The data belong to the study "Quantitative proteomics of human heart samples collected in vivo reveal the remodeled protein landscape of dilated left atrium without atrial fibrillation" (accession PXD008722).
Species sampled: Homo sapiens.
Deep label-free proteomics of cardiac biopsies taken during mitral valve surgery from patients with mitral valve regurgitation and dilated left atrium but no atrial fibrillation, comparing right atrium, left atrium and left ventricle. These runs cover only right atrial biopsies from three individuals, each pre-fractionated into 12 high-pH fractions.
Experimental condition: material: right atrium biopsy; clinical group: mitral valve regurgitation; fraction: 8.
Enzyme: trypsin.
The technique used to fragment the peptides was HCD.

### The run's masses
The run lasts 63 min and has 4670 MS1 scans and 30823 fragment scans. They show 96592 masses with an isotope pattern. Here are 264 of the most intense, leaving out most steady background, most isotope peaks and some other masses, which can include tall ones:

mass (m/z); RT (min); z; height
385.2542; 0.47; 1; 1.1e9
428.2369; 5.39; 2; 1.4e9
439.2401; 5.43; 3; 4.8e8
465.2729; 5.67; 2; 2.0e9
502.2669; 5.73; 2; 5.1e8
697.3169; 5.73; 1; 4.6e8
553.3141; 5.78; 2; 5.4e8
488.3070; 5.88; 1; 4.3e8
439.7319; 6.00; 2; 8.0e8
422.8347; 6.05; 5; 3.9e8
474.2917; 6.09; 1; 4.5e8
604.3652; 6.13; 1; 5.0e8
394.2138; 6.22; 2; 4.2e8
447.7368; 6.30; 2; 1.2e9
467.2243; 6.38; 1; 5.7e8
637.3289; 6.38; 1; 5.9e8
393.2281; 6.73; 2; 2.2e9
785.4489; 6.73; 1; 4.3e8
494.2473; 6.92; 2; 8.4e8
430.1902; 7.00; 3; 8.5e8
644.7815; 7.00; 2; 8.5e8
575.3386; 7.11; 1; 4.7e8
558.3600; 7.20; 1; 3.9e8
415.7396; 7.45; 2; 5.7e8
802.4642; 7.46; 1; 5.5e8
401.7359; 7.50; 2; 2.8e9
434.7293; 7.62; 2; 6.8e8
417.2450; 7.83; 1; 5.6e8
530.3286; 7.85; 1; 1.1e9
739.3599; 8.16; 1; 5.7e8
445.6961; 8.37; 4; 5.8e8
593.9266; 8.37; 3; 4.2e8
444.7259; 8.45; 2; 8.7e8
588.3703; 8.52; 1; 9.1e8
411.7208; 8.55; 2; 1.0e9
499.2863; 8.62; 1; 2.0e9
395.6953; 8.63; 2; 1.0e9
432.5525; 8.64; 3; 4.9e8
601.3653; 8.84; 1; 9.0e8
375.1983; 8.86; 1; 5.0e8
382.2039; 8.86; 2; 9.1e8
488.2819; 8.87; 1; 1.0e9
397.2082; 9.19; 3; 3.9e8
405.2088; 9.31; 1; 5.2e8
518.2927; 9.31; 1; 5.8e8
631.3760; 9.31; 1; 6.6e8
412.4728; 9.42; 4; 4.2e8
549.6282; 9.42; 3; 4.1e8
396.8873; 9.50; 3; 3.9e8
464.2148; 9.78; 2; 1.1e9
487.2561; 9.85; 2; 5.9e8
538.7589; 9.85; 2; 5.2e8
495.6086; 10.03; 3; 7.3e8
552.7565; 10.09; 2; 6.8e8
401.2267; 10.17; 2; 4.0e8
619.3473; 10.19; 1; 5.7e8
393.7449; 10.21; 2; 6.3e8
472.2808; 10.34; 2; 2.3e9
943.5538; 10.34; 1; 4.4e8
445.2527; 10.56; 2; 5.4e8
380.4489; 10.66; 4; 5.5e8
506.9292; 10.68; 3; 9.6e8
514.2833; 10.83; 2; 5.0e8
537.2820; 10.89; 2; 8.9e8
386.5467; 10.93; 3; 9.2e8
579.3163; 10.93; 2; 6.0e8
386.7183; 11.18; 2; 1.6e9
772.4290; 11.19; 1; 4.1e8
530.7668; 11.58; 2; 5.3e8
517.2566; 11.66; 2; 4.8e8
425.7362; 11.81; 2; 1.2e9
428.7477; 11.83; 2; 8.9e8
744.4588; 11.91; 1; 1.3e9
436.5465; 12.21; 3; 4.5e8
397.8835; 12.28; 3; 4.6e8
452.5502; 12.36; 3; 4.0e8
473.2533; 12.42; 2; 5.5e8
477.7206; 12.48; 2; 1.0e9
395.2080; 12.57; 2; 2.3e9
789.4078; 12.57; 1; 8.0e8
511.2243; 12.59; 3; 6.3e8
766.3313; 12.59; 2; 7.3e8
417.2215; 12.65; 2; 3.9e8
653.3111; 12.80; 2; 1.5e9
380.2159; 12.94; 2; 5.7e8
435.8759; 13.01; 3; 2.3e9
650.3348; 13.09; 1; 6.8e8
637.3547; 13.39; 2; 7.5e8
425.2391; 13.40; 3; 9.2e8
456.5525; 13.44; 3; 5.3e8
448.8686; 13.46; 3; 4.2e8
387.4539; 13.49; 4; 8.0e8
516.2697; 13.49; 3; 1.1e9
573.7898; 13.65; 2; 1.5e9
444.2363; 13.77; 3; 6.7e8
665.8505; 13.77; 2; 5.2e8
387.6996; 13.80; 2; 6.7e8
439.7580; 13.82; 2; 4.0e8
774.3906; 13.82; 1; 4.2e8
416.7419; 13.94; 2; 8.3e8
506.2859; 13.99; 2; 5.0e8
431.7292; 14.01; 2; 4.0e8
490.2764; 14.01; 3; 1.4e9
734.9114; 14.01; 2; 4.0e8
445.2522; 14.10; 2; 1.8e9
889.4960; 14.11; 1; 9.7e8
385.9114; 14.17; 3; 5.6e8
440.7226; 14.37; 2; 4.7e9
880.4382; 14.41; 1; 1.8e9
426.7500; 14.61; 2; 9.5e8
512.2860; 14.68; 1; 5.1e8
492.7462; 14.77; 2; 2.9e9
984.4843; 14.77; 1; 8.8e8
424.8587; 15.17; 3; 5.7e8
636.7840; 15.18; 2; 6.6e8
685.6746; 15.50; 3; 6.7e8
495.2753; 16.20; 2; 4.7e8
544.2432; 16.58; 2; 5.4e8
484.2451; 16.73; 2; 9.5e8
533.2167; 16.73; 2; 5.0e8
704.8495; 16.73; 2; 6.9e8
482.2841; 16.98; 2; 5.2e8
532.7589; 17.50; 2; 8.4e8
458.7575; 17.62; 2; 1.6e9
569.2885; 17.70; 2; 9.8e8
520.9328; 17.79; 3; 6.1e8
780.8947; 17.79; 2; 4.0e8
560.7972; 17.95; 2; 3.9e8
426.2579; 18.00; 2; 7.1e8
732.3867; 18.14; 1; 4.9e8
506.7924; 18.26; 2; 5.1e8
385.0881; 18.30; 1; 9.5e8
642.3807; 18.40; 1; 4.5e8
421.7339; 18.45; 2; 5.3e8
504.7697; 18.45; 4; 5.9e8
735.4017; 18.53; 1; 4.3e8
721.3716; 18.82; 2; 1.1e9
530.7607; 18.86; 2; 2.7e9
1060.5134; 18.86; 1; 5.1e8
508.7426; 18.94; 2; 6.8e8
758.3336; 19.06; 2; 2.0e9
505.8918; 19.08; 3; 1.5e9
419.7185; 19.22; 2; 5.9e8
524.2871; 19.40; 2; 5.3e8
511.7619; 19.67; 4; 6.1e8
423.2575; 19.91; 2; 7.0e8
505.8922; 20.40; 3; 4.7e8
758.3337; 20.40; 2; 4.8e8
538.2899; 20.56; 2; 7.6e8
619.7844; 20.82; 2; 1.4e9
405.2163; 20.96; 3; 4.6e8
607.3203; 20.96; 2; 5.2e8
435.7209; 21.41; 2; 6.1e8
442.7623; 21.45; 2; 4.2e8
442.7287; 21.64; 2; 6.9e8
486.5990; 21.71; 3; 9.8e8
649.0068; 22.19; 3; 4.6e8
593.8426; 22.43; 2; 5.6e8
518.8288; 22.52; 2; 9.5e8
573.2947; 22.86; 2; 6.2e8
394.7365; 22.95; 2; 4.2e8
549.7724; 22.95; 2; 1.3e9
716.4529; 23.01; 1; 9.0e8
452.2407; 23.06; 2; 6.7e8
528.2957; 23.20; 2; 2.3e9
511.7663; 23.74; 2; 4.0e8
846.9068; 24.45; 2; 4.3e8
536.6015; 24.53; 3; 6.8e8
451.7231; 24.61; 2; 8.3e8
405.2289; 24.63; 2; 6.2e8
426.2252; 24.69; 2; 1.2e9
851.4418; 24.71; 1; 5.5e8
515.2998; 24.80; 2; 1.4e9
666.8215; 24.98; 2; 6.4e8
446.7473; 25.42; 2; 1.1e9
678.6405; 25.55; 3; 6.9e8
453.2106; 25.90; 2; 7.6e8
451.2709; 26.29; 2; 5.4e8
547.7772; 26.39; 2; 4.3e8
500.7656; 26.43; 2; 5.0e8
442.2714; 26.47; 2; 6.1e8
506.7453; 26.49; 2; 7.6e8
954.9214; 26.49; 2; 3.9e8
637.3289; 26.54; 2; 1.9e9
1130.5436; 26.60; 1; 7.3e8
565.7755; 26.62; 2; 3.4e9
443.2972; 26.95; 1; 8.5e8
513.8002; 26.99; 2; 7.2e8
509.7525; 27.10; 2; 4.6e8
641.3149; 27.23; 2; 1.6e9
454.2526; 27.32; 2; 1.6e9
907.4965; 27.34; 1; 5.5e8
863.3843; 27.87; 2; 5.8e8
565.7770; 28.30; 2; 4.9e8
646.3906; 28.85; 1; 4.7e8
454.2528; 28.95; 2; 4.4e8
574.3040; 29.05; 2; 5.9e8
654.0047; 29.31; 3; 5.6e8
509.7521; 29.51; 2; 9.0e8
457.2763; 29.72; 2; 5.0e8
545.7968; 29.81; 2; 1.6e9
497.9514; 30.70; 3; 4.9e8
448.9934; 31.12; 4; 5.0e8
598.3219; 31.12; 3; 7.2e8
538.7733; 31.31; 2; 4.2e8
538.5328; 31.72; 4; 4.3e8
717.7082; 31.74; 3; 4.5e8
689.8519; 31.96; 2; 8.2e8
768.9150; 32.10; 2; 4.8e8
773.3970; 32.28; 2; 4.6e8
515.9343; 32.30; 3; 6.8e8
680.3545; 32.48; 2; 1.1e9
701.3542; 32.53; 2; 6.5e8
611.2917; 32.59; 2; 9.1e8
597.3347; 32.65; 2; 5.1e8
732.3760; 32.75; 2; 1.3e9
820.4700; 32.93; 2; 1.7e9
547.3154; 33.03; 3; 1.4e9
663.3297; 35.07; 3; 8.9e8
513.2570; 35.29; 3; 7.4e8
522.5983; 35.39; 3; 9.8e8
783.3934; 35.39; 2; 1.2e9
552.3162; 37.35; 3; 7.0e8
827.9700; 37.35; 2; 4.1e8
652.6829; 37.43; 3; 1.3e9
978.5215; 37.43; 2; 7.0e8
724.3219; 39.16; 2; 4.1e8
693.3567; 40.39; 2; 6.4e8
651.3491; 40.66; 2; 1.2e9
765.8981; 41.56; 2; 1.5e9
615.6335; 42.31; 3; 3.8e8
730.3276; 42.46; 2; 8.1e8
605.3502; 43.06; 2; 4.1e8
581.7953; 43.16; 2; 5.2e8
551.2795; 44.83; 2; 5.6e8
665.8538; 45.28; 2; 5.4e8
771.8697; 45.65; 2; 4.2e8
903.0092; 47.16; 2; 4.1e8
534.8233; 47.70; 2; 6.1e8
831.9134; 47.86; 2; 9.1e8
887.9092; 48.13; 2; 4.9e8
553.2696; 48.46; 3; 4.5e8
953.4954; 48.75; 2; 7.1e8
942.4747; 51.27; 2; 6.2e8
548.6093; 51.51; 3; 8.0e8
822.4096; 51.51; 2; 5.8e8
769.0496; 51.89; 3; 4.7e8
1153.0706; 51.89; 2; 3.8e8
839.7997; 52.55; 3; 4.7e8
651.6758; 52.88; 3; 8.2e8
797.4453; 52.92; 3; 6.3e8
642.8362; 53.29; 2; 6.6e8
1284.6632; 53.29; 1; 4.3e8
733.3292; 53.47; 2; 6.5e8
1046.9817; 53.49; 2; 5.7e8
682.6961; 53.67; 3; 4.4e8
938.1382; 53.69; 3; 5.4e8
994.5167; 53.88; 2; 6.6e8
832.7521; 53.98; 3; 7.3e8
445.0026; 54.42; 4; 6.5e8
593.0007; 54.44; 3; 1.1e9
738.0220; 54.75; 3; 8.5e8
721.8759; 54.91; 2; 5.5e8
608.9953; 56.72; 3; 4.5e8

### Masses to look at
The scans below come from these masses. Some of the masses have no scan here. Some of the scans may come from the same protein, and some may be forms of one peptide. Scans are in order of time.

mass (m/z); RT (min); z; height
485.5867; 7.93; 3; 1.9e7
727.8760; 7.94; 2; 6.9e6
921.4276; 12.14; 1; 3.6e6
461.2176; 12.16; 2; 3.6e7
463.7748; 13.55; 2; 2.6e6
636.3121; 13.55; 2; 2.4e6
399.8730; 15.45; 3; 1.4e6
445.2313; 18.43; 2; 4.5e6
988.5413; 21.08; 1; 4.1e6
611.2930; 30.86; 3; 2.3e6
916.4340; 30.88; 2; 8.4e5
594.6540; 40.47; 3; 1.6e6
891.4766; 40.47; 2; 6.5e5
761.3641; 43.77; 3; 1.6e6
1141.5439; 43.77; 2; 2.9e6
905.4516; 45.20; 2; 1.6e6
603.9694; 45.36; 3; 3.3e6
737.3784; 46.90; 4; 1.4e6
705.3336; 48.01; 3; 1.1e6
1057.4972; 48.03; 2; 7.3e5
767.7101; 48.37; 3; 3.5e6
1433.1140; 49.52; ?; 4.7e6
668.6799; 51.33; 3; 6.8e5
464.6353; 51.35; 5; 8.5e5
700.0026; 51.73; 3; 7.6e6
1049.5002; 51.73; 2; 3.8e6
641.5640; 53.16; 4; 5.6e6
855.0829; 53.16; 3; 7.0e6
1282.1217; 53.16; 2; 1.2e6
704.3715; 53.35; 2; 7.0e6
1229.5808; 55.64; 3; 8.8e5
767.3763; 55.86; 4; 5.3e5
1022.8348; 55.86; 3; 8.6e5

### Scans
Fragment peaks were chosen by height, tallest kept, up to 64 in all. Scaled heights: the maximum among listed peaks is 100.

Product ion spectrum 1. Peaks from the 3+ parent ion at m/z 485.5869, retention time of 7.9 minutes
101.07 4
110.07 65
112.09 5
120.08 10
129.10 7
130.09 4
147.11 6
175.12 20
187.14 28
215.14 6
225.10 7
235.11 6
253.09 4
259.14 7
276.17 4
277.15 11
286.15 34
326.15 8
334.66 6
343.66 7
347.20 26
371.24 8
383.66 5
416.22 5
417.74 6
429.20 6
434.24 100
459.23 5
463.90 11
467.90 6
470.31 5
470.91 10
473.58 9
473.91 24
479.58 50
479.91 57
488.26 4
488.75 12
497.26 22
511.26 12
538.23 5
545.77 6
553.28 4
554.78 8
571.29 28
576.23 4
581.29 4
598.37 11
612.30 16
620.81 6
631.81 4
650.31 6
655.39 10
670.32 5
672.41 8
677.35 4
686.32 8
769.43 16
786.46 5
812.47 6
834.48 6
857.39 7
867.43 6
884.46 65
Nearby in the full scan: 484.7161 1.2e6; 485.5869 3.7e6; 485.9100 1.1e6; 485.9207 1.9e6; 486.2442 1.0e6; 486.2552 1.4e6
Peak annotations: immonium Q (101.07) | immonium H (110.07) | immonium R-NH3 (112.09) | y1 (175.12) | a2 (187.14) | b2 (215.14) | int(HS) (225.10) | int(DH) (253.09) | y2-NH3 (259.14) | y2 (276.17) | y5-H2O^2+ (277.15) | y5^2+ (286.15) | y6-H2O^2+ (334.66) | y6^2+ (343.66) | y3 (347.20) | b3 (371.24) | y4-H2O (416.22) | y8^2+ (429.20) | y4 (434.24) | b4 (470.31) | precursor-H2O^3+ (479.58) | precursor-NH3^3+ (479.91) | b9^2+ (511.26) | b10-H2O^2+ (545.77) | y5-H2O (553.28) | b10^2+ (554.78) | y5 (571.29) | b11-H2O^2+ (581.29) | b5 (598.37) | y11-NH3^2+ (612.30) | y11^2+ (620.81) | b12-H2O^2+ (631.81) | b6 (655.39) | y12^2+ (677.35) | y6 (686.32) | b7 (769.43) | y8 (857.39) | b8-NH3 (867.43) | b8 (884.46)
Proposed peptides:
1. TLRVQGNDHSATR (very high, 99%)
Source protein: Inter-alpha-trypsin inhibitor heavy chain H4 (ITIH4, Q14624)

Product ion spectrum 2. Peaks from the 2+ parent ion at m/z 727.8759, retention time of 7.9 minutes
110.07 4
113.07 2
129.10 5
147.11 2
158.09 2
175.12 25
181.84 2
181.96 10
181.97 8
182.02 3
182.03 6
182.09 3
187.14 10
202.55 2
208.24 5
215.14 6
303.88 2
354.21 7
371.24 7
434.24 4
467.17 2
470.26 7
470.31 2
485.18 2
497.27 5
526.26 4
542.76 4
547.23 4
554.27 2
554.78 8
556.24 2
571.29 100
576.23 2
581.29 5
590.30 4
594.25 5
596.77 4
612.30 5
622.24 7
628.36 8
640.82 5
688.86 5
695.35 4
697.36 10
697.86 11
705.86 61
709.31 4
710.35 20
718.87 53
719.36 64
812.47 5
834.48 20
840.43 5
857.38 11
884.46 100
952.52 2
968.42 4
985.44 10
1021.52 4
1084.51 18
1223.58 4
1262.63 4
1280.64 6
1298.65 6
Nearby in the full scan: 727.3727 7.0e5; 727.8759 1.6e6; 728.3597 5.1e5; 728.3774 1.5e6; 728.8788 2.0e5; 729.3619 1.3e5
The same neutral mass as scan 1, at another charge and at about the same time. The peaks in common include scan 1's b3, b4, b8, b10^2+, y1, y4, y5 and y8.
Peak annotations: immonium H (110.07) | y1-NH3 (158.09) | y1 (175.12) | a2 (187.14) | b2 (215.14) | b3-NH3 (354.21) | b3 (371.24) | y4 (434.24) | b4 (470.31) | y10^2+ (542.76) | y5-NH3 (554.27) | b10^2+ (554.78) | y5 (571.29) | b11-H2O^2+ (581.29) | b11^2+ (590.30) | y11-NH3^2+ (612.30) | b12^2+ (640.82) | precursor-H2O^2+ (718.87) | precursor-NH3^2+ (719.36) | y8 (857.38) | b8 (884.46) | y9-NH3 (968.42) | y9 (985.44) | b9 (1021.52) | y10 (1084.51) | y11-NH3 (1223.58) | b12-H2O (1262.63) | b12 (1280.64)
Proposed peptides:
1. TLRVQGNDHSATR (very high, 99%)
Source protein: Inter-alpha-trypsin inhibitor heavy chain H4 (ITIH4, Q14624)

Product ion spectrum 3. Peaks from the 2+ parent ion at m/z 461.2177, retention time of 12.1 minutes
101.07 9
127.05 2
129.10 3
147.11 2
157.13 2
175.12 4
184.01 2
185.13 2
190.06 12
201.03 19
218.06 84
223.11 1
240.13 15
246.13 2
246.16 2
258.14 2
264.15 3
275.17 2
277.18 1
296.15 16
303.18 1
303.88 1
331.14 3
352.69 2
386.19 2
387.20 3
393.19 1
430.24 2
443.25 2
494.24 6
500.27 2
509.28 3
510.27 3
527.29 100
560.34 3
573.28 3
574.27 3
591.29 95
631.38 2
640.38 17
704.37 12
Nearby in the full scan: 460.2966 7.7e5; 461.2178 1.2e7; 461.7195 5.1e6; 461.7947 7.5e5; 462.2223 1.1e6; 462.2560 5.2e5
Peak annotations: y1 (175.12) | a2 (190.06) | b2 (218.06) | y2 (246.16) | y5-CH4SO^2+ (264.15) | y5^2+ (296.15) | b3 (331.14) | y6^2+ (352.69) | y3 (393.19) | y4-CH4SO (430.24) | y4 (494.24) | y5-CH4SO (527.29) | y5-H2O (573.28) | y5-NH3 (574.27) | y5 (591.29) | y6-CH4SO (640.38) | y6 (704.37)
Proposed peptides:
1. GC[Carbamidomethyl]IPTM[Oxidation]AR (very high, 99%)
Source protein: Mitochondrial 2-oxoglutarate/malate carrier protein (SLC25A11, Q02978)

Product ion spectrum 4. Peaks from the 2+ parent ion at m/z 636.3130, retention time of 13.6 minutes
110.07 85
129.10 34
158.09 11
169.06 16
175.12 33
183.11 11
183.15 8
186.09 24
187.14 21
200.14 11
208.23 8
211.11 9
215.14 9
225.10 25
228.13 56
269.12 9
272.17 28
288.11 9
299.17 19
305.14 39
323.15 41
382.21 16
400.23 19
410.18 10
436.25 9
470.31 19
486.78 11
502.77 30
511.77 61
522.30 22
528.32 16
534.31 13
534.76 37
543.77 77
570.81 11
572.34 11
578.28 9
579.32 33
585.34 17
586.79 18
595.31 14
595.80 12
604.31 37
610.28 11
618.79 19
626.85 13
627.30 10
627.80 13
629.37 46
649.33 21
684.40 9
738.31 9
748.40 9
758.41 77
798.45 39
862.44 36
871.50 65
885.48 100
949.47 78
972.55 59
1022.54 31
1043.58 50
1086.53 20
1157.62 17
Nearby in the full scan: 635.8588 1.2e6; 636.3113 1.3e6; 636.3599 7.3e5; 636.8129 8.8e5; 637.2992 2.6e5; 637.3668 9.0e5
Peak annotations: immonium H (110.07) | a2 (158.09) | b2-NH3 (169.06) | y1 (175.12) | b2 (186.09) | b3-H2O (305.14) | b3 (323.15) | b4 (410.18) | y4-CH4SO (470.31) | y9-CH4SO^2+ (511.77) | y4 (534.31) | y9-H2O^2+ (534.76) | y9^2+ (543.77) | y5-CH4SO (585.34) | precursor-CH4SO^2+ (604.31) | precursor-H2O^2+ (627.30) | precursor-NH3^2+ (627.80) | y5 (649.33) | y6-CH4SO (684.40) | b7 (738.31) | y6 (748.40) | y7-CH4SO (798.45) | y7 (862.44) | y8-CH4SO (885.48) | y8 (949.47) | y9-CH4SO (1022.54) | y9 (1086.53)
Proposed peptides:
1. GQHSNVDM[Oxidation]LVR (very high, 99%)
Source protein: 4'-phosphopantetheine phosphatase (PANK4, Q9NVE7)

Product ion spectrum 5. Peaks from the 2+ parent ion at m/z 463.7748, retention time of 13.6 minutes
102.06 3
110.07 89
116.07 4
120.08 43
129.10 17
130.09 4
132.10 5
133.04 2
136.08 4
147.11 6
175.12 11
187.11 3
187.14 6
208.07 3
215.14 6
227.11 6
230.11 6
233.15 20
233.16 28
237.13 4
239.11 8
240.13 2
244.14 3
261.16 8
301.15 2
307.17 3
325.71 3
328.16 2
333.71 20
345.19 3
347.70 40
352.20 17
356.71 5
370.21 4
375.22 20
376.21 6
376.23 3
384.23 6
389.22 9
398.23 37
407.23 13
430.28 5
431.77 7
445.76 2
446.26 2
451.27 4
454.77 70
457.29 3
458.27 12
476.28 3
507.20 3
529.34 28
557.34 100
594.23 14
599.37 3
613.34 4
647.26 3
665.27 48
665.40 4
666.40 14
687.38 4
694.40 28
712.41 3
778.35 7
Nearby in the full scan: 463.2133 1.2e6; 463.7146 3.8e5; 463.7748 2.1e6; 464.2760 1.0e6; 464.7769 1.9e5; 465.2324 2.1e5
Peak annotations: immonium H (110.07) | y1 (132.10) | y2-H2O (215.14) | b2-NH3 (227.11) | y2 (233.15) | int(VH) (237.13) | int(HT) (239.11) | b2 (244.14) | b3-NH3 (328.16) | b3 (345.19) | b6^2+ (347.70) | y3-H2O (352.20) | y3 (370.21) | b7-H2O^2+ (389.22) | b7^2+ (398.23) | a4 (430.28) | y4-H2O (451.27) | precursor-H2O^2+ (454.77) | b4 (458.27) | a5 (529.34) | b5 (557.34) | y6-H2O (665.40) | a6 (666.40) | b6 (694.40)
Proposed peptides:
1. SRTIVHTL (very high, 99%)
Source protein: Large ribosomal subunit protein uL22m (MRPL22, Q9NWU5)
Another precursor seems to contribute: FLASC[Carbamidomethyl]GDR (2+, m/z 463.21): y1 (175.12) | b2 (261.16) | y4 (507.20) | y5 (594.23) | y6 (665.27) | y7 (778.35)

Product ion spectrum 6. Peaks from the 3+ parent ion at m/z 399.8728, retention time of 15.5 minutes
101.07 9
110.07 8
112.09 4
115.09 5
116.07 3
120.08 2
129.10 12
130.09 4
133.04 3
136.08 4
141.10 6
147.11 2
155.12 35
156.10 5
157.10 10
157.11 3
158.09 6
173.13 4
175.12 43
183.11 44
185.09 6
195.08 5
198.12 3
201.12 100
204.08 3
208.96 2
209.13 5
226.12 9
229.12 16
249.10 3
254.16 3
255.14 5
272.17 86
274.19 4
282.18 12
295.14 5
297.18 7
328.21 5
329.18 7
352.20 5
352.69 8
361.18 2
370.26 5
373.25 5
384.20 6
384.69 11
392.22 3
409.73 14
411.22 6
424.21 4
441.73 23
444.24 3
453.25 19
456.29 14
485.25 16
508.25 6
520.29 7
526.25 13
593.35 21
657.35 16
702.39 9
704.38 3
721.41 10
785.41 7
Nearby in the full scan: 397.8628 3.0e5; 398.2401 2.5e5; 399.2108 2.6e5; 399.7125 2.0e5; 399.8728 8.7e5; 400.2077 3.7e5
Peak annotations: immonium Q (101.07) | immonium H (110.07) | immonium R-NH3 (112.09) | y1-H2O (157.11) | y1-NH3 (158.09) | y1 (175.12) | a2 (201.12) | b2 (229.12) | y2 (274.19) | y5-CH4SO^2+ (297.18) | y5^2+ (329.18) | y3 (373.25) | y6-NH3^2+ (384.69) | y7-CH4SO^2+ (409.73) | y7^2+ (441.73) | y8-CH4SO^2+ (453.25) | y4-CH4SO (456.29) | y8^2+ (485.25) | y4 (520.29) | y5-CH4SO (593.35) | y5 (657.35) | y6-CH4SO (721.41) | y6 (785.41)
Proposed peptides:
1. DLSPQHM[Oxidation]VVR (very high, 99%)
Source protein: Histidine--tRNA ligase, mitochondrial (HARS2, P49590)

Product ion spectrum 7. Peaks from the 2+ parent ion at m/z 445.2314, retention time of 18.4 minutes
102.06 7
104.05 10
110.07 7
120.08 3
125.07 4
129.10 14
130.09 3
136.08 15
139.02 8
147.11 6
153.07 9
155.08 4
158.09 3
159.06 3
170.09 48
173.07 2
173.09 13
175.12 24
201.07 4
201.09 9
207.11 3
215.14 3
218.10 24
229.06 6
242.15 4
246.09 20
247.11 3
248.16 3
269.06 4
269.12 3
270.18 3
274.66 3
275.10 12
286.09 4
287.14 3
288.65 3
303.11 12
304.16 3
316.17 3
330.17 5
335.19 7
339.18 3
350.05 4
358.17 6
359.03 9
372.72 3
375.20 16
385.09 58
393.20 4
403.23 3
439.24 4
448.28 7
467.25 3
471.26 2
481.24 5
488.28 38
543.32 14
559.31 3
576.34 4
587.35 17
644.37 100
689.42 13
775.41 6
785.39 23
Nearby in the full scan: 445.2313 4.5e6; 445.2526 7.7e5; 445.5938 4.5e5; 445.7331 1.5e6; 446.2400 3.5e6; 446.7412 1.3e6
Peak annotations: immonium E (102.06) | immonium M (104.05) | y1-NH3 (158.09) | int(AE-CO) (173.09) | y1 (175.12) | int(AE) (201.09) | a2 (218.10) | b2-NH3 (229.06) | b2 (246.09) | int(GVI) (270.18) | b3-NH3 (286.09) | y2-NH3 (287.14) | b3 (303.11) | y2 (304.16) | y3-NH3 (358.17) | y3 (375.20) | y4-NH3 (471.26) | y4 (488.28) | y5 (587.35) | y6 (644.37) | y7 (775.41)
Proposed peptides:
1. NMGVIAER (very high, 99%)
Source protein: Anoctamin-6 (ANO6, Q4KMQ2)

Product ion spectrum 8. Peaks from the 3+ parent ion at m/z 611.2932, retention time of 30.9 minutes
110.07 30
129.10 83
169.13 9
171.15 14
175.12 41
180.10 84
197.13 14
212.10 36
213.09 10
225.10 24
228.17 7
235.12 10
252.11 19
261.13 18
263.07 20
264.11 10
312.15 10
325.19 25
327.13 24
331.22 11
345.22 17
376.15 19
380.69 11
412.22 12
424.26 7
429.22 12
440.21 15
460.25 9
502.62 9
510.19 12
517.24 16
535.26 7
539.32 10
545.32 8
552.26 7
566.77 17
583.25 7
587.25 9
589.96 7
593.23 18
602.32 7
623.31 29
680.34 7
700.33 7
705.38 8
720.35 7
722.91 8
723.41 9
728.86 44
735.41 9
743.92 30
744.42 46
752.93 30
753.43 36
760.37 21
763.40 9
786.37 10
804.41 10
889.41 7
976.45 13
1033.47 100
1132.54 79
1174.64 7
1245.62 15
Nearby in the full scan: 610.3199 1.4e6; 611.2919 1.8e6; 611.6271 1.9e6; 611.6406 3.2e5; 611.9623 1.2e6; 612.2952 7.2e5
Peak annotations: immonium H (110.07) | y1 (175.12) | b2-CH4SO (197.13) | int(PN) (212.10) | int(DP) (213.09) | b2 (261.13) | int(M[Oxidation]D) (263.07) | b3-CH4SO (312.15) | int(PNI) (325.19) | int(DPN) (327.13) | y3 (345.22) | b3 (376.15) | y6^2+ (380.69) | int(PNIV) (424.26) | int(DPNI) (440.21) | y4 (460.25) | y9^2+ (517.24) | y10^2+ (566.77) | b5 (587.25) | precursor-CH4SO^3+ (589.96) | y5 (623.31) | y12^2+ (680.34) | b6 (700.33) | y13-NH3^2+ (720.35) | y13^2+ (728.86) | y6 (760.37) | y14^2+ (786.37) | y7 (889.41) | y8 (976.45) | y9 (1033.47) | y10 (1132.54) | y11 (1245.62)
Proposed peptides:
1. IM[Oxidation]DPNIVGSEHYDVAR (very high, 99%)
Source protein: ATP synthase F(1) complex subunit beta, mitochondrial (ATP5F1B, P06576)

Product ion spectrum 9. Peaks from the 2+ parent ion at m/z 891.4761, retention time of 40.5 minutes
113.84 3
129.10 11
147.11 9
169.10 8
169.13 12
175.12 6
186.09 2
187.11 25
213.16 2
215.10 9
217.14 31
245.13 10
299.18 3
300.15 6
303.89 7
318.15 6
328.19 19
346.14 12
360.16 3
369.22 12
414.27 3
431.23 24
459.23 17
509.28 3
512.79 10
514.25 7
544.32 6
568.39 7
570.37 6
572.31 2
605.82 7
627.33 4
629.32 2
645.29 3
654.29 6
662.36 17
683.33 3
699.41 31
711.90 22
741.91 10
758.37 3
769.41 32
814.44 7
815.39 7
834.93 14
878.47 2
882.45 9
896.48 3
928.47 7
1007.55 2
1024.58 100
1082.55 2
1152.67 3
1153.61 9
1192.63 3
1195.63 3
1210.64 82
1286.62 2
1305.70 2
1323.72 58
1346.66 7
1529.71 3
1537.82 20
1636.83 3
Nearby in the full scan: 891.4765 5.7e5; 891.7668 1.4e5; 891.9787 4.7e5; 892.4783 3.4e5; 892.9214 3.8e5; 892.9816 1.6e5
Peak annotations: y1-H2O (129.10) | y1 (147.11) | int(N[Deamidated]V-CO) (187.11) | int(VI) (213.16) | int(N[Deamidated]V) (215.10) | a2 (217.14) | b2 (245.13) | int(IGE) (300.15) | int(N[Deamidated]VI) (328.19) | int(MN[Deamidated]V) (346.14) | b3 (360.16) | y4 (414.27) | a4 (431.23) | b4 (459.23) | y9^2+ (512.79) | a5 (544.32) | y5 (570.37) | b5 (572.31) | y11^2+ (605.82) | y12^2+ (662.36) | y6 (699.41) | y13^2+ (711.90) | b7 (758.37) | y14^2+ (769.41) | y7 (814.44) | y15^2+ (834.93) | y9-NH3 (1007.55) | y9 (1024.58) | y10 (1153.61) | y11-H2O (1192.63) | y11 (1210.64) | y12 (1323.72) | y14 (1537.82)
Proposed peptides:
1. IMN[Deamidated]VIGEPIDERGPIK (very high, 99%)
Source protein: ATP synthase F(1) complex subunit beta, mitochondrial (ATP5F1B, P06576)

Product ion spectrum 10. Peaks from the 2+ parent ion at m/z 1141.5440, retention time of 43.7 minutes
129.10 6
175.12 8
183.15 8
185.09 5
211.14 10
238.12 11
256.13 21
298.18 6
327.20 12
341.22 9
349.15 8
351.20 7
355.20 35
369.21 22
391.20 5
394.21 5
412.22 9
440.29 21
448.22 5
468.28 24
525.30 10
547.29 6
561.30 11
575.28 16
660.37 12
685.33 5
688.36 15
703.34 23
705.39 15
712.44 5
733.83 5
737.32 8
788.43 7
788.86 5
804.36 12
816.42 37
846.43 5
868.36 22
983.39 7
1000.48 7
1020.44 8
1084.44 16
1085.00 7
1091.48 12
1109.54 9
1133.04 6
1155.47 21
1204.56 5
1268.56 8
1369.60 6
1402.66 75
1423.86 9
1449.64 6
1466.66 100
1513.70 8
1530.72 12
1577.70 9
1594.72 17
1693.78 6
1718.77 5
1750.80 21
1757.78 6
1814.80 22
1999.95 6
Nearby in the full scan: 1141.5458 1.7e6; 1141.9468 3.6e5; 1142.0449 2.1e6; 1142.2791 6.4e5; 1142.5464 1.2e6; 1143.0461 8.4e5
Peak annotations: y1 (175.12) | a2 (183.15) | int(PS) (185.09) | b2 (211.14) | int(PSA-H2O) (238.12) | int(PSA) (256.13) | b3 (298.18) | a4 (341.22) | int(GYQ) (349.15) | b4-H2O (351.20) | int(PSAV) (355.20) | b4 (369.21) | int(AVGY) (391.20) | int(PSAVG) (412.22) | a5 (440.29) | int(VGYQ) (448.22) | b5 (468.28) | b6 (525.30) | int(PSAVGY) (575.28) | a7 (660.37) | b7 (688.36) | y13^2+ (733.83) | y6 (737.32) | a8 (788.43) | y14-H2O^2+ (788.86) | y7-CH4SO (804.36) | b8 (816.42) | y7 (868.36) | y8 (983.39) | y9-CH4SO (1020.44) | y9 (1084.44) | y20^2+ (1085.00) | y10-CH4SO (1091.48) | precursor-CH4SO^2+ (1109.54) | precursor-NH3^2+ (1133.04) | y10 (1155.47) | y11-CH4SO (1204.56) | y11 (1268.56) | y12 (1369.60) | y13-CH4SO (1402.66) | y13-NH3 (1449.64) | y13 (1466.66) | y14-CH4SO (1530.72) | y14-NH3 (1577.70) | y14 (1594.72) | y15-CH4SO (1693.78) | y16-CH4SO (1750.80) | y15 (1757.78) | y16 (1814.80)
Proposed peptides:
1. IPSAVGYQPTLATDMGTM[Oxidation]QER (high, 95%)
Source protein: ATP synthase F(1) complex subunit beta, mitochondrial (ATP5F1B, P06576)

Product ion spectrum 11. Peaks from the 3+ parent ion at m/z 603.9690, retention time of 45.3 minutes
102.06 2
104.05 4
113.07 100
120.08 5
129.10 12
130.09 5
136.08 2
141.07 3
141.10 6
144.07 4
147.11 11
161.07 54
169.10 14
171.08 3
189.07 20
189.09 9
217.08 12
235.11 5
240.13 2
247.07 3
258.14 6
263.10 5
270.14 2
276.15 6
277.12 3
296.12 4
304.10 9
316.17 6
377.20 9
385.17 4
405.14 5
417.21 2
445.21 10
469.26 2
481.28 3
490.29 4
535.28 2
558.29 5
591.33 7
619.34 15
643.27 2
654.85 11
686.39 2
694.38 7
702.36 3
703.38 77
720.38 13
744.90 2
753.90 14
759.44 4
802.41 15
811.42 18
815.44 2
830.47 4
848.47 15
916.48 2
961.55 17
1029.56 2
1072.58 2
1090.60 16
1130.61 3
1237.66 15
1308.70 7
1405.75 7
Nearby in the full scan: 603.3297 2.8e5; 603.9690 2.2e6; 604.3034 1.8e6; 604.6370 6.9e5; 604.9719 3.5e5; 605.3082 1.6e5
Peak annotations: immonium E (102.06) | immonium M (104.05) | immonium F (120.08) | y1-H2O (129.10) | y1-NH3 (130.09) | int(PA-CO) (141.10) | y1 (147.11) | a2 (161.07) | int(PA) (169.10) | b2 (189.07) | int(DT-CO) (189.09) | int(DT) (217.08) | int(MD) (247.07) | y2-H2O (258.14) | int(TPA) (270.14) | y2 (276.15) | int(FE) (277.12) | b3 (304.10) | int(PAF) (316.17) | y3 (377.20) | int(DTPA) (385.17) | b4 (405.14) | int(TPAF) (417.21) | int(PAFE) (445.21) | y8^2+ (481.28) | y4 (490.29) | int(PAFEL) (558.29) | y5 (591.33) | y10^2+ (619.34) | y11^2+ (654.85) | int(PAFELK) (686.39) | y12-H2O^2+ (694.38) | y6-H2O (702.36) | y12^2+ (703.38) | y6 (720.38) | y13-H2O^2+ (744.90) | y13^2+ (753.90) | y14-H2O^2+ (802.41) | y14^2+ (811.42) | y7 (848.47) | y8 (961.55) | y9-H2O (1072.58) | y9 (1090.60) | y10 (1237.66) | y11 (1308.70) | y12 (1405.75)
Proposed peptides:
1. GMDTPAFELKETLTEK (very high, 99%)
Source protein: Histidine--tRNA ligase, mitochondrial (HARS2, P49590)

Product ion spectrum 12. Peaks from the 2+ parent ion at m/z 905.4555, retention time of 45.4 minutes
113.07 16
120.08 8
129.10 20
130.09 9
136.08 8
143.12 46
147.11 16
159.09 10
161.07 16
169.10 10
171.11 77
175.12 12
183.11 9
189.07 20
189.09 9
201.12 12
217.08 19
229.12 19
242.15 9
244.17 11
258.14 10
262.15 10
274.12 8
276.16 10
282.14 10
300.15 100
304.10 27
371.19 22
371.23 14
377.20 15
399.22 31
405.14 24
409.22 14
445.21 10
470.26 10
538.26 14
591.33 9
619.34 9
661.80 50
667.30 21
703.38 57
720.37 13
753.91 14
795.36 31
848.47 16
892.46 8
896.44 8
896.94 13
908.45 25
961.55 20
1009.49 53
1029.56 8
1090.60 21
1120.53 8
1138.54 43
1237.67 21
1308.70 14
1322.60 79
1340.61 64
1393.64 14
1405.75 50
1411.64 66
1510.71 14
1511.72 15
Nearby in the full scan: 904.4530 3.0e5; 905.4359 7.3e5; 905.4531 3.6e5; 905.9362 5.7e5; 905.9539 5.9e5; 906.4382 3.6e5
Same neutral mass as scan 11, in a different charge state and at about the same time. The peaks in common include scan 11's y8, y9, y10, y10^2+, y11, y12, y12^2+ and y13^2+.
Peak annotations: immonium F (120.08) | y1-H2O (129.10) | y1-NH3 (130.09) | y1 (147.11) | a2 (161.07) | b2 (189.07) | y2-H2O (258.14) | y2 (276.16) | b3 (304.10) | int(ELK) (371.23) | y3 (377.20) | b4 (405.14) | int(PAFE) (445.21) | y5 (591.33) | y10^2+ (619.34) | y12^2+ (703.38) | y6 (720.37) | y13^2+ (753.91) | y7 (848.47) | precursor-H2O^2+ (896.44) | precursor-NH3^2+ (896.94) | y8 (961.55) | y9 (1090.60) | y10 (1237.67) | y11 (1308.70) | y12 (1405.75)
Proposed peptides:
1. GMDTPAFELKETLTEK (high, 90%)
Source protein: Histidine--tRNA ligase, mitochondrial (HARS2, P49590)

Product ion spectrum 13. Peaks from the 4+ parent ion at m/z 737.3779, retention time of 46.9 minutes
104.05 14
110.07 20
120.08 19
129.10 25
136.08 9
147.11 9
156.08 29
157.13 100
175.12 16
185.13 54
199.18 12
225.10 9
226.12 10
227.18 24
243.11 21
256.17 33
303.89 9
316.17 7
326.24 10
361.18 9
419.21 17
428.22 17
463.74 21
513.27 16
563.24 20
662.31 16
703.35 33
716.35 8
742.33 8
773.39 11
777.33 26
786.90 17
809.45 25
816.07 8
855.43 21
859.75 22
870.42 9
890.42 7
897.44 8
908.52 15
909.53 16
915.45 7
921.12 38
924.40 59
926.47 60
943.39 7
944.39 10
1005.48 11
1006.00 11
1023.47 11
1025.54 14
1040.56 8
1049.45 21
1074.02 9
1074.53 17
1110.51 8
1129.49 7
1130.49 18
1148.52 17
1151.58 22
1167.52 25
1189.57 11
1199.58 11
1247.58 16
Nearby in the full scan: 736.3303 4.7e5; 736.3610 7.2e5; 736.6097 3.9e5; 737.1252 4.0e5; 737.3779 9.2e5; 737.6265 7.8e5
Peak annotations: immonium M (104.05) | immonium H (110.07) | immonium Y (136.08) | y1 (156.08) | a2 (157.13) | b2 (185.13) | y2-H2O (225.10) | y2 (243.11) | b3 (256.17) | int(AIM) (316.17) | y18^3+ (716.35) | y6 (742.33) | y13^2+ (786.90) | y21^3+ (816.07) | y14^2+ (855.43) | y22^3+ (859.75) | y7 (870.42) | y23^3+ (897.44) | y24^3+ (921.12) | y17^2+ (1005.48) | y18^2+ (1074.02) | y18^2+ iso1 (1074.53) | y10 (1199.58)
Proposed peptides:
1. AIAIMEVAHGKDHPYISEIKQEIESH as its M+1 isotope (very high, 99%)
Source protein: N-lysine methyltransferase SMYD2 (SMYD2, Q9NRG4)

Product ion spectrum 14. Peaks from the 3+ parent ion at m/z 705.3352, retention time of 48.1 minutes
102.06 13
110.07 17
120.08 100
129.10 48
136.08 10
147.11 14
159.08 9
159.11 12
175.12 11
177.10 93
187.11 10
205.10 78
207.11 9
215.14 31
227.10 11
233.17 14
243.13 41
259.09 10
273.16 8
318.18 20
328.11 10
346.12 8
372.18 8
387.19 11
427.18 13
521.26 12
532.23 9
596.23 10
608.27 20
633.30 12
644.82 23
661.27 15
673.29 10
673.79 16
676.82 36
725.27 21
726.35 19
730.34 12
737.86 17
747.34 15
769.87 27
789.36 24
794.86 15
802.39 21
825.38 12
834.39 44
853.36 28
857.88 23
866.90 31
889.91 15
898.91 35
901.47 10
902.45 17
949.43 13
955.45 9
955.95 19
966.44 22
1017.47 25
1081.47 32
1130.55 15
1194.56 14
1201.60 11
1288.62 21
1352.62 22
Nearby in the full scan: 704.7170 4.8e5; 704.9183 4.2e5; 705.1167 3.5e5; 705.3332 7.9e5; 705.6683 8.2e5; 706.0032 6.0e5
Peak annotations: immonium E (102.06) | immonium F (120.08) | int(SA) (159.08) | int(SV-CO) (159.11) | y1 (175.12) | a2 (177.10) | int(SV) (187.11) | b2 (205.10) | int(LE-CO) (215.14) | int(LE) (243.13) | int(EE) (259.09) | b3 (318.18) | int(EES-H2O) (328.11) | int(EES) (346.12) | int(LEE) (372.18) | int(SALD) (387.19) | y6^2+ (427.18) | y8-H2O^2+ (532.23) | y4 (596.23) | y10^2+ (633.30) | y11-CH4SO^2+ (644.82) | y5-CH4SO (661.27) | y11^2+ (676.82) | y5 (725.27) | y12^2+ (726.35) | y13-CH4SO^2+ (737.86) | y13^2+ (769.87) | y6-CH4SO (789.36) | y14-CH4SO^2+ (802.39) | y14-H2O^2+ (825.38) | y14^2+ (834.39) | y6 (853.36) | y15-H2O^2+ (889.91) | y15^2+ (898.91) | y7-CH4SO (902.45) | y16^2+ (955.45) | y16^2+ iso1 (955.95) | y7 (966.44) | y8-CH4SO (1017.47) | y8 (1081.47) | y9-CH4SO (1130.55) | y9 (1194.56) | y10-CH4SO (1201.60) | y11-CH4SO (1288.62) | y11 (1352.62)
Proposed peptides:
1. GFLEESVSALDIKENC[Carbamidomethyl]M[Oxidation]R (very high, 99%)
Source protein: Collagen alpha-6(VI) chain (COL6A6, A6NMZ7)

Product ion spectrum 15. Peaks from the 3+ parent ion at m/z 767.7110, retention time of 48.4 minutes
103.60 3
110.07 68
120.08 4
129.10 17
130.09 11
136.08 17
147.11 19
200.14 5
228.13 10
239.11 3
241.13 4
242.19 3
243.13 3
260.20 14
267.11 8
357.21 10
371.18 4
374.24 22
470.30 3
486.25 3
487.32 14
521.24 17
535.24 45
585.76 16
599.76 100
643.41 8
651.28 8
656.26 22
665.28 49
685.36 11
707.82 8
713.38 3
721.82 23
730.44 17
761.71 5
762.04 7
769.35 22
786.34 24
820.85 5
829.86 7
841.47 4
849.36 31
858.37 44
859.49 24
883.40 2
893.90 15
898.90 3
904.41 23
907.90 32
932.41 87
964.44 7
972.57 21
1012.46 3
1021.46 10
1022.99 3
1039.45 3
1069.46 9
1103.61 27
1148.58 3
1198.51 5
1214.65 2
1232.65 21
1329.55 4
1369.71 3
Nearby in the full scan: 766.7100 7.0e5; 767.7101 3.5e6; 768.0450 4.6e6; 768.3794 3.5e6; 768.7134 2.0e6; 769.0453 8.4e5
Peak annotations: immonium H (110.07) | y1-H2O (129.10) | y1-NH3 (130.09) | immonium Y (136.08) | y1 (147.11) | int(IN-CO) (200.14) | int(IN) (228.13) | int(HE-CO) (239.11) | b2-NH3 (241.13) | y2-H2O (242.19) | int(IE) (243.13) | y2 (260.20) | int(HE) (267.11) | y3-NH3 (357.21) | y3 (374.24) | y4-NH3 (470.30) | y4 (487.32) | b9^2+ (535.24) | b10^2+ (599.76) | y6 (643.41) | b6 (656.26) | b11^2+ (665.28) | y12^2+ (685.36) | b12^2+ (721.82) | y7 (730.44) | precursor-H2O^3+ (761.71) | precursor-NH3^3+ (762.04) | b7 (769.35) | b13^2+ (786.34) | b14-H2O^2+ (820.85) | b14^2+ (829.86) | y8-H2O (841.47) | b15-H2O^2+ (849.36) | b15^2+ (858.37) | y8 (859.49) | b16-H2O^2+ (898.90) | a8 (904.41) | b16^2+ (907.90) | b8 (932.41) | b17^2+ (964.44) | y9 (972.57) | b18-H2O^2+ (1012.46) | b18^2+ (1021.46) | b9 (1069.46) | y10 (1103.61) | b10 (1198.51) | y11-H2O (1214.65) | y11 (1232.65) | b11 (1329.55) | y12 (1369.71)
Proposed peptides:
1. TREGN[Ammonia-loss]DLYHEMIESGVINLK (moderate, 65%)
Source protein: ATP synthase F(1) complex subunit beta, mitochondrial (ATP5F1B, P06576), if the peptide is right

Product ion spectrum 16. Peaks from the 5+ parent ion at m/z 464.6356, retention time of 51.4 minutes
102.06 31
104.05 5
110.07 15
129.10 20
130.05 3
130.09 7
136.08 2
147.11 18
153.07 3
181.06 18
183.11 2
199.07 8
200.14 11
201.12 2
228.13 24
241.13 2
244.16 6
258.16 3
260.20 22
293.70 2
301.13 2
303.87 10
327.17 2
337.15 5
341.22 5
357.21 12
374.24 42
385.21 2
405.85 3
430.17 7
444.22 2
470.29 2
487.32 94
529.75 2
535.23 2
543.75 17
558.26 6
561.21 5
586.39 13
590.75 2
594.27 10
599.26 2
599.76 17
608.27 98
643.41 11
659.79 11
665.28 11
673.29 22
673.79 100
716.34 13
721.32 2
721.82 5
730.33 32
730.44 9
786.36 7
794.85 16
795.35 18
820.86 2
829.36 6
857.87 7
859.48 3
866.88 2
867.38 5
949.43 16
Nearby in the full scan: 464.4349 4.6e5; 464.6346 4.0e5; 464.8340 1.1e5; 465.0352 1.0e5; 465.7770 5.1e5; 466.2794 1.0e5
Peak annotations: immonium E (102.06) | immonium M (104.05) | immonium H (110.07) | y1-H2O (129.10) | y1-NH3 (130.09) | immonium Y (136.08) | y1 (147.11) | int(IN-CO) (200.14) | int(IN) (228.13) | b2-NH3 (241.13) | y4^2+ (244.16) | b2 (258.16) | y2 (260.20) | y5^2+ (293.70) | int(YH) (301.13) | b6^2+ (337.15) | int(INL) (341.22) | y3-NH3 (357.21) | y3 (374.24) | b10^3+ (405.85) | int(YHE) (430.17) | b4 (444.22) | y4-NH3 (470.29) | y4 (487.32) | b9-NH3^2+ (535.23) | b9^2+ (543.75) | b5 (558.26) | int(YHEM) (561.21) | y5 (586.39) | b10-H2O^2+ (599.26) | b10-NH3^2+ (599.76) | b10^2+ (608.27) | y6 (643.41) | b11-NH3^2+ (665.28) | b6 (673.29) | b11^2+ (673.79) | b12-H2O^2+ (721.32) | b12-NH3^2+ (721.82) | b12^2+ (730.33) | y7 (730.44) | b13^2+ (794.85) | b13^2+ iso1 (795.35) | b14-H2O^2+ (829.36) | b15-H2O^2+ (857.87) | y8 (859.48) | b15^2+ (866.88) | b15^2+ iso1 (867.38) | b8 (949.43)
Proposed peptides:
1. TREGNDLYHEMIESGVINLK as its M+1 isotope (very high, 99%)
Source protein: ATP synthase F(1) complex subunit beta, mitochondrial (ATP5F1B, P06576)

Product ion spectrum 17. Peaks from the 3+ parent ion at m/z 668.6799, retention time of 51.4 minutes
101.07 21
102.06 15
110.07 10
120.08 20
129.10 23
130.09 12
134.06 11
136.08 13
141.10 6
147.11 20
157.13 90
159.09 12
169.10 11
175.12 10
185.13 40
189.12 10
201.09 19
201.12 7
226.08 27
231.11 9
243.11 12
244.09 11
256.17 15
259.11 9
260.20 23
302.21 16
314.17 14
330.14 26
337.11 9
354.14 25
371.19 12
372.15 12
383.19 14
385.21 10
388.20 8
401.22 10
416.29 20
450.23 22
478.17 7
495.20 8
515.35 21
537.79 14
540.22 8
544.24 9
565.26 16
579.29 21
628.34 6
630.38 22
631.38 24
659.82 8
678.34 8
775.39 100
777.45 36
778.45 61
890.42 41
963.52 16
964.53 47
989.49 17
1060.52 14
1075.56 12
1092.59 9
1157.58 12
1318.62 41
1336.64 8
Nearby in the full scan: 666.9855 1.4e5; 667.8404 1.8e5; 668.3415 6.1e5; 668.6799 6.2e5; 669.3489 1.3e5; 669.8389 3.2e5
Peak annotations: -
Proposed peptides: no confident match

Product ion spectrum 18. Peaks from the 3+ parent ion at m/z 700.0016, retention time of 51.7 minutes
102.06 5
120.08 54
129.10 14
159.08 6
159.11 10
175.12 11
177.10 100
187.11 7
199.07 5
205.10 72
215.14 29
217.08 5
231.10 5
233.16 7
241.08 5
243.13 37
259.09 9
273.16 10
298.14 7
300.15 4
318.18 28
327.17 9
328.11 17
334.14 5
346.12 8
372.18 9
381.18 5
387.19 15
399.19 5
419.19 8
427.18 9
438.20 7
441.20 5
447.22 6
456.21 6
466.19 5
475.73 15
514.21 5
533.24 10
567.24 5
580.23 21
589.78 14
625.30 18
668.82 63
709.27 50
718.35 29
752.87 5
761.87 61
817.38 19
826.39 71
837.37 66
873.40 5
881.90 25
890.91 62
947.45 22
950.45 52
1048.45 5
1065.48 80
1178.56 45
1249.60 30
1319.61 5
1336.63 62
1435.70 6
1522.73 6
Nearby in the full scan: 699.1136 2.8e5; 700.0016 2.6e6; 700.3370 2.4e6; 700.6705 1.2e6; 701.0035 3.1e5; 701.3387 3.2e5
Against scan 14, the neutral mass is about 16.00 Da lighter. Recurring here: that scan's b2, b3 and y1. Moved by the same mass, divided by the ion's charge: that scan's y4 to 580.23, y5 to 709.27, y6 to 837.37, y6^2+ to 419.19, y7 to 950.45.
Peak annotations: immonium E (102.06) | immonium F (120.08) | int(SA) (159.08) | int(SV-CO) (159.11) | y1 (175.12) | a2 (177.10) | int(SV) (187.11) | int(ES-H2O) (199.07) | b2 (205.10) | int(LE-CO) (215.14) | int(ES) (217.08) | int(EE-CO) (231.10) | int(EE-H2O) (241.08) | int(LE) (243.13) | int(EE) (259.09) | int(ALD) (300.15) | b3 (318.18) | int(EES-H2O) (328.11) | int(EES) (346.12) | int(LEE) (372.18) | int(SALD) (387.19) | y6^2+ (419.19) | b4 (447.22) | y3 (466.19) | y7^2+ (475.73) | y8^2+ (533.24) | y4 (580.23) | y9^2+ (589.78) | y10^2+ (625.30) | y11^2+ (668.82) | y5 (709.27) | y12^2+ (718.35) | y13-H2O^2+ (752.87) | y13^2+ (761.87) | y14-H2O^2+ (817.38) | y14^2+ (826.39) | y6 (837.37) | y15-H2O^2+ (881.90) | y15^2+ (890.91) | y16^2+ (947.45) | y7 (950.45) | y8-NH3 (1048.45) | y8 (1065.48) | y9 (1178.56) | y10 (1249.60) | y11-NH3 (1319.61) | y11 (1336.63) | y12 (1435.70) | y13 (1522.73)
Proposed peptides:
1. GFLEESVSALDIKENC[Carbamidomethyl]MR (very high, 99%)
Source protein: Collagen alpha-6(VI) chain (COL6A6, A6NMZ7)

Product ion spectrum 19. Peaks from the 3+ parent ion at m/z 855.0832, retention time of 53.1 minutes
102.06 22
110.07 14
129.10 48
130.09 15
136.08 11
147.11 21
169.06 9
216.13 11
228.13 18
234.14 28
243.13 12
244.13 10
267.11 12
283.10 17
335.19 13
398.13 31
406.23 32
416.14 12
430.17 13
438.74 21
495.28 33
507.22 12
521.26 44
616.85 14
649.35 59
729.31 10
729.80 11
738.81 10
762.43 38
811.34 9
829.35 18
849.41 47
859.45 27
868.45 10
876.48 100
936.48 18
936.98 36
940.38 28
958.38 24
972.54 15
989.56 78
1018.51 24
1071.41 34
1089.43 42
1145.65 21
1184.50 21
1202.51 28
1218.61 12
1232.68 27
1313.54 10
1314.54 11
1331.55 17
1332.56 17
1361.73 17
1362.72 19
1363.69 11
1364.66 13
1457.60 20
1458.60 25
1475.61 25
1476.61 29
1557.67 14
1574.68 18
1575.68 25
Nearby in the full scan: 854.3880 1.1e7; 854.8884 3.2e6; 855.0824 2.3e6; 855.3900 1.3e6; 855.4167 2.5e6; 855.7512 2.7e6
Peak annotations: a1 (102.06) | immonium H (110.07) | y1-H2O (129.10) | y1-NH3 (130.09) | immonium Y (136.08) | y1 (147.11) | b2-H2O (169.06) | y2-H2O (216.13) | int(IN) (228.13) | y2 (234.14) | int(IE) (243.13) | int(KD) (244.13) | int(HE) (267.11) | b3-H2O (283.10) | y3 (335.19) | b4-H2O (398.13) | y4 (406.23) | b4 (416.14) | int(YHE) (430.17) | y8^2+ (438.74) | y9^2+ (495.28) | y5 (521.26) | y12^2+ (616.85) | y6 (649.35) | b13-H2O^2+ (729.31) | b13-H2O^2+ iso1 (729.80) | y7 (762.43) | b7-H2O (811.34) | b7 (829.35) | y8-NH3 (859.45) | y8 (876.48) | y17^2+ (936.48) | y17^2+ iso1 (936.98) | b8-H2O (940.38) | b8 (958.38) | y9-NH3 (972.54) | y9 (989.56) | b9-H2O (1071.41) | b9 (1089.43) | y11 (1145.65) | b10-H2O (1184.50) | b10 (1202.51) | y12 (1232.68) | b11-H2O (1313.54) | b11-H2O iso1 (1314.54) | b11 (1331.55) | b11 iso1 (1332.56) | y13 (1361.73) | y13 iso1 (1362.72) | b13-H2O (1457.60) | b13-H2O iso1 (1458.60) | b13 (1475.61) | b13 iso1 (1476.61) | b14 (1574.68) | b14 iso1 (1575.68)
Proposed peptides:
1. EGNDLYHEMIESGVINLKDATSK (very high, 99%)
Source protein: ATP synthase F(1) complex subunit beta, mitochondrial (ATP5F1B, P06576)

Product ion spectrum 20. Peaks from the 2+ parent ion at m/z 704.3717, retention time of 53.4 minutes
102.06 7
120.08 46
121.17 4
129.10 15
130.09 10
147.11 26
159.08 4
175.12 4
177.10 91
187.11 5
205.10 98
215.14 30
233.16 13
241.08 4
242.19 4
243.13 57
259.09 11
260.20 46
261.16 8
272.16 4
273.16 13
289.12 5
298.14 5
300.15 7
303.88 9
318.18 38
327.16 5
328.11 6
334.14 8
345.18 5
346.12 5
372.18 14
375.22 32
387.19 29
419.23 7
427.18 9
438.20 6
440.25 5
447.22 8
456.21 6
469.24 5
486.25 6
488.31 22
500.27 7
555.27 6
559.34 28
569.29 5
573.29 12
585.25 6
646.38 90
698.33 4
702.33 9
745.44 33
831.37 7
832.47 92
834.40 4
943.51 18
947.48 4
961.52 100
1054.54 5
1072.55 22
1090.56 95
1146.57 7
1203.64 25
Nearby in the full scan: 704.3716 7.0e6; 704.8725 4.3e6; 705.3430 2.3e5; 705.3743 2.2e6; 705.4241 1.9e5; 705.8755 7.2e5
Relative to scan 18, the neutral mass is about 690.25 Da lighter. Recurring here: that scan's b2, b3 and b4. Shifted by that mass: that scan's y6 to 147.11 (y1 here), y7 to 260.20 (y2 here), y8 to 375.22 (y3 here), y9 to 488.31 (y4 here), y10 to 559.34 (y5 here).
Peak annotations: immonium E (102.06) | immonium F (120.08) | y1-H2O (129.10) | y1-NH3 (130.09) | y1 (147.11) | int(SA) (159.08) | a2 (177.10) | int(SV) (187.11) | b2 (205.10) | int(LE-CO) (215.14) | int(FL-CO) (233.16) | int(EE-H2O) (241.08) | y2-H2O (242.19) | int(LE) (243.13) | int(EE) (259.09) | y2 (260.20) | int(FL) (261.16) | int(SAL) (272.16) | int(ALD) (300.15) | b3 (318.18) | int(EES-H2O) (328.11) | int(SVSA) (345.18) | int(EES) (346.12) | int(LEE) (372.18) | y3 (375.22) | int(SALD) (387.19) | a4 (419.23) | b4 (447.22) | y4 (488.31) | y5 (559.34) | y6 (646.38) | y7 (745.44) | y8 (832.47) | y9-H2O (943.51) | y9 (961.52) | y10-H2O (1072.55) | y10 (1090.56) | y11 (1203.64)
Proposed peptides:
1. GFLEESVSALDIK (very high, 99%)
Source protein: Collagen alpha-6(VI) chain (COL6A6, A6NMZ7)

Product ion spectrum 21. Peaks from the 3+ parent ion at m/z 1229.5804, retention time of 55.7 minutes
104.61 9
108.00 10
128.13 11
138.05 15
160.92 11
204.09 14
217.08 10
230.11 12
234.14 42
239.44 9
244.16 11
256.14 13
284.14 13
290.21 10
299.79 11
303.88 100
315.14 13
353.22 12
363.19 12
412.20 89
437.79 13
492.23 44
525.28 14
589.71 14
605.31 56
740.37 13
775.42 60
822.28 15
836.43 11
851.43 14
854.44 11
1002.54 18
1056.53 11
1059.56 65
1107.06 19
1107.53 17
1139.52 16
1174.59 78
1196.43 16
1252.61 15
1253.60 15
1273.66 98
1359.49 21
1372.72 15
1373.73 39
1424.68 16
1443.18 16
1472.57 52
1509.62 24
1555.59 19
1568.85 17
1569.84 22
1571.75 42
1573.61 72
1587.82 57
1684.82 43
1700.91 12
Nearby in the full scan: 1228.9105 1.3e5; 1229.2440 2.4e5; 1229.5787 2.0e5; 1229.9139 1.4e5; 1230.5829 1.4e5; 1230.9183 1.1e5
Peak annotations: int(DT) (217.08) | y2 (234.14) | int(PW-CO) (256.14) | int(PW) (284.14) | int(WQ) (315.14) | y3 (363.19) | int(PWQ) (412.20) | y4 (492.23) | int(PWQL) (525.28) | b10-H2O^2+ (589.71) | y5 (605.31) | int(PWQLSQ) (740.37) | y7 (775.42) | b6 (822.28) | y10 (1002.54) | y11 (1059.56) | y21^2+ (1107.06) | y12 (1174.59) | b10 (1196.43) | y13 (1273.66) | b11 (1359.49) | y14 (1372.72) | y14 iso1 (1373.73) | b12 (1472.57) | b13-CH4SO (1509.62) | b13-H2O (1555.59) | b13 (1573.61) | y16 (1587.82) | y17 (1700.91)
Proposed peptides:
1. C[Carbamidomethyl]RM[Oxidation]NEDTGTDYITPWQLSQVVDGGGIGIIEESK as its M+2 isotope (very high, 99%)
Source protein: Prostaglandin reductase 2 (PTGR2, Q8N8N7)

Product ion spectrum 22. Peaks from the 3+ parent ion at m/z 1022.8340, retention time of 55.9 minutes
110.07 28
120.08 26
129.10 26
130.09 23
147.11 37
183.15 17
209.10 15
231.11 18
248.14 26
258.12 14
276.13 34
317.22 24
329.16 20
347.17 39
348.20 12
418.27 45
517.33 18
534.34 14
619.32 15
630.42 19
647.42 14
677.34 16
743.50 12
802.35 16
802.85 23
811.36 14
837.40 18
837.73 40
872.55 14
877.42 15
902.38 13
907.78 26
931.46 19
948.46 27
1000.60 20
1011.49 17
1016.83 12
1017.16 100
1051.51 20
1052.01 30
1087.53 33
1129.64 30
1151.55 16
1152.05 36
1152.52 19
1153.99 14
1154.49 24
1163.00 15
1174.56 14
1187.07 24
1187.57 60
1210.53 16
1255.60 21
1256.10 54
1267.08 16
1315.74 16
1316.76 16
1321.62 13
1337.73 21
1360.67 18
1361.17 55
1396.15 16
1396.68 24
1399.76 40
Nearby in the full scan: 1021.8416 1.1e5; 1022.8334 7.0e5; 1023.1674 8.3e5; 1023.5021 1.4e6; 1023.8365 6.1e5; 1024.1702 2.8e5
Peak annotations: immonium H (110.07) | immonium F (120.08) | y1-H2O (129.10) | y1-NH3 (130.09) | y1 (147.11) | int(HA) (209.10) | a2 (248.14) | b2-H2O (258.12) | b2 (276.13) | y3 (317.22) | b3-H2O (329.16) | b3 (347.17) | int(PIH) (348.20) | y4 (418.27) | y5 (517.33) | int(PIHAEA) (619.32) | y6 (630.42) | b6-NH3 (677.34) | y7 (743.50) | b14-NH3^2+ (802.35) | b14-NH3^2+ iso1 (802.85) | y8 (872.55) | b8-NH3 (877.42) | b9-NH3 (948.46) | y9 (1000.60) | precursor-H2O^3+ (1016.83) | precursor-NH3^3+ (1017.16) | y18^2+ (1051.51) | y18^2+ iso1 (1052.01) | y10 (1129.64) | y20^2+ (1151.55) | y20^2+ iso1 (1152.05) | b20-NH3^2+ (1153.99) | b20-NH3^2+ iso1 (1154.49) | b11-NH3 (1174.56) | y21^2+ (1187.07) | y21^2+ iso1 (1187.57) | b21-NH3^2+ (1210.53) | y22^2+ (1255.60) | y22^2+ iso1 (1256.10) | b22-NH3^2+ (1267.08) | y12 (1315.74) | b12-NH3 (1321.62) | y24^2+ (1360.67) | y24^2+ iso1 (1361.17)
Proposed peptides:
1. QFAPIHAEAPEFMEMSVEQEILVTGIK plus a sodium ion in place of a proton (+21.982 Da), site not determined (high, 90%)
Source protein: ATP synthase F(1) complex subunit beta, mitochondrial (ATP5F1B, P06576)

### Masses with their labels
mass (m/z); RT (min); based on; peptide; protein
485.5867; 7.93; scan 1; TLRVQGNDHSATR; ITIH4
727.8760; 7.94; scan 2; TLRVQGNDHSATR; ITIH4
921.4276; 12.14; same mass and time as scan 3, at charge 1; GC[Carbamidomethyl]IPTM[Oxidation]AR; SLC25A11
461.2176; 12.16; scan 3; GC[Carbamidomethyl]IPTM[Oxidation]AR; SLC25A11
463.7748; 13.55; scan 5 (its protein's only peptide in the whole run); SRTIVHTL; MRPL22 (rests on one peptide)
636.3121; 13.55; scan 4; GQHSNVDM[Oxidation]LVR; PANK4
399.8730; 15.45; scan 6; DLSPQHM[Oxidation]VVR; HARS2
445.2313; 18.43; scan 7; NMGVIAER; ANO6
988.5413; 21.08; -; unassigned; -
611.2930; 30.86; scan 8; IM[Oxidation]DPNIVGSEHYDVAR; ATP5F1B
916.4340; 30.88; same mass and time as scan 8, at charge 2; IM[Oxidation]DPNIVGSEHYDVAR; ATP5F1B
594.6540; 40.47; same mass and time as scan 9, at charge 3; IMN[Deamidated]VIGEPIDERGPIK; ATP5F1B
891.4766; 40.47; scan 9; IMN[Deamidated]VIGEPIDERGPIK; ATP5F1B
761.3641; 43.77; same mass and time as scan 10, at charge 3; IPSAVGYQPTLATDMGTM[Oxidation]QER; ATP5F1B
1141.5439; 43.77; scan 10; IPSAVGYQPTLATDMGTM[Oxidation]QER; ATP5F1B
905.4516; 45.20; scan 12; GMDTPAFELKETLTEK; HARS2
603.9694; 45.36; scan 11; GMDTPAFELKETLTEK; HARS2
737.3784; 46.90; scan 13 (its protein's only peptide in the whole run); AIAIMEVAHGKDHPYISEIKQEIESH as its M+1 isotope; SMYD2 (rests on one peptide)
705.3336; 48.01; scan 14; GFLEESVSALDIKENC[Carbamidomethyl]M[Oxidation]R; COL6A6
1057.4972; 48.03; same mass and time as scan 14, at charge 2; GFLEESVSALDIKENC[Carbamidomethyl]M[Oxidation]R; COL6A6
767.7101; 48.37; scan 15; TREGN[Ammonia-loss]DLYHEMIESGVINLK (uncertain); ATP5F1B, if the peptide is right
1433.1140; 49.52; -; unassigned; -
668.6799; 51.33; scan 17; unassigned; -
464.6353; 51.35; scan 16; TREGNDLYHEMIESGVINLK as its M+1 isotope; ATP5F1B
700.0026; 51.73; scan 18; GFLEESVSALDIKENC[Carbamidomethyl]MR; COL6A6
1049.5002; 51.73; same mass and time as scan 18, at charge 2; GFLEESVSALDIKENC[Carbamidomethyl]MR; COL6A6
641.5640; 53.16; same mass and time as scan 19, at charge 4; EGNDLYHEMIESGVINLKDATSK; ATP5F1B
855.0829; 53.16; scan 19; EGNDLYHEMIESGVINLKDATSK; ATP5F1B
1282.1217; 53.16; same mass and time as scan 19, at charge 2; EGNDLYHEMIESGVINLKDATSK; ATP5F1B
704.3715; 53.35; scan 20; GFLEESVSALDIK; COL6A6
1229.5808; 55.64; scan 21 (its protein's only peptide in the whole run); C[Carbamidomethyl]RM[Oxidation]NEDTGTDYITPWQLSQVVDGGGIGIIEESK as its M+2 isotope; PTGR2 (rests on one peptide)
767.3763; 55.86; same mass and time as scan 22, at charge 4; QFAPIHAEAPEFMEMSVEQEILVTGIK with a sodium ion in place of a proton (+21.982 Da); the site is not settled; ATP5F1B
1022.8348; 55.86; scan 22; QFAPIHAEAPEFMEMSVEQEILVTGIK and a sodium ion in place of a proton (+21.982 Da), position not fixed by the fragments; ATP5F1B

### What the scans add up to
- Scans 6, 11 and 12: 2 peptides of Histidine--tRNA ligase, mitochondrial (HARS2, P49590). These scans cover residues 65-74 and 92-107 of its 506 residues.
- Scans 8, 9, 10, 16, 19 and 22: 6 peptides of ATP synthase F(1) complex subunit beta, mitochondrial (ATP5F1B, P06576). These scans cover residues 144-159, 162-188, 240-264, 325-345 and 407-422 of its 529 residues. Scan 15 may belong here too.
- Scans 14, 18 and 20: 2 peptides of Collagen alpha-6(VI) chain (COL6A6, A6NMZ7). These scans cover residues 250-267 of its 2263 residues.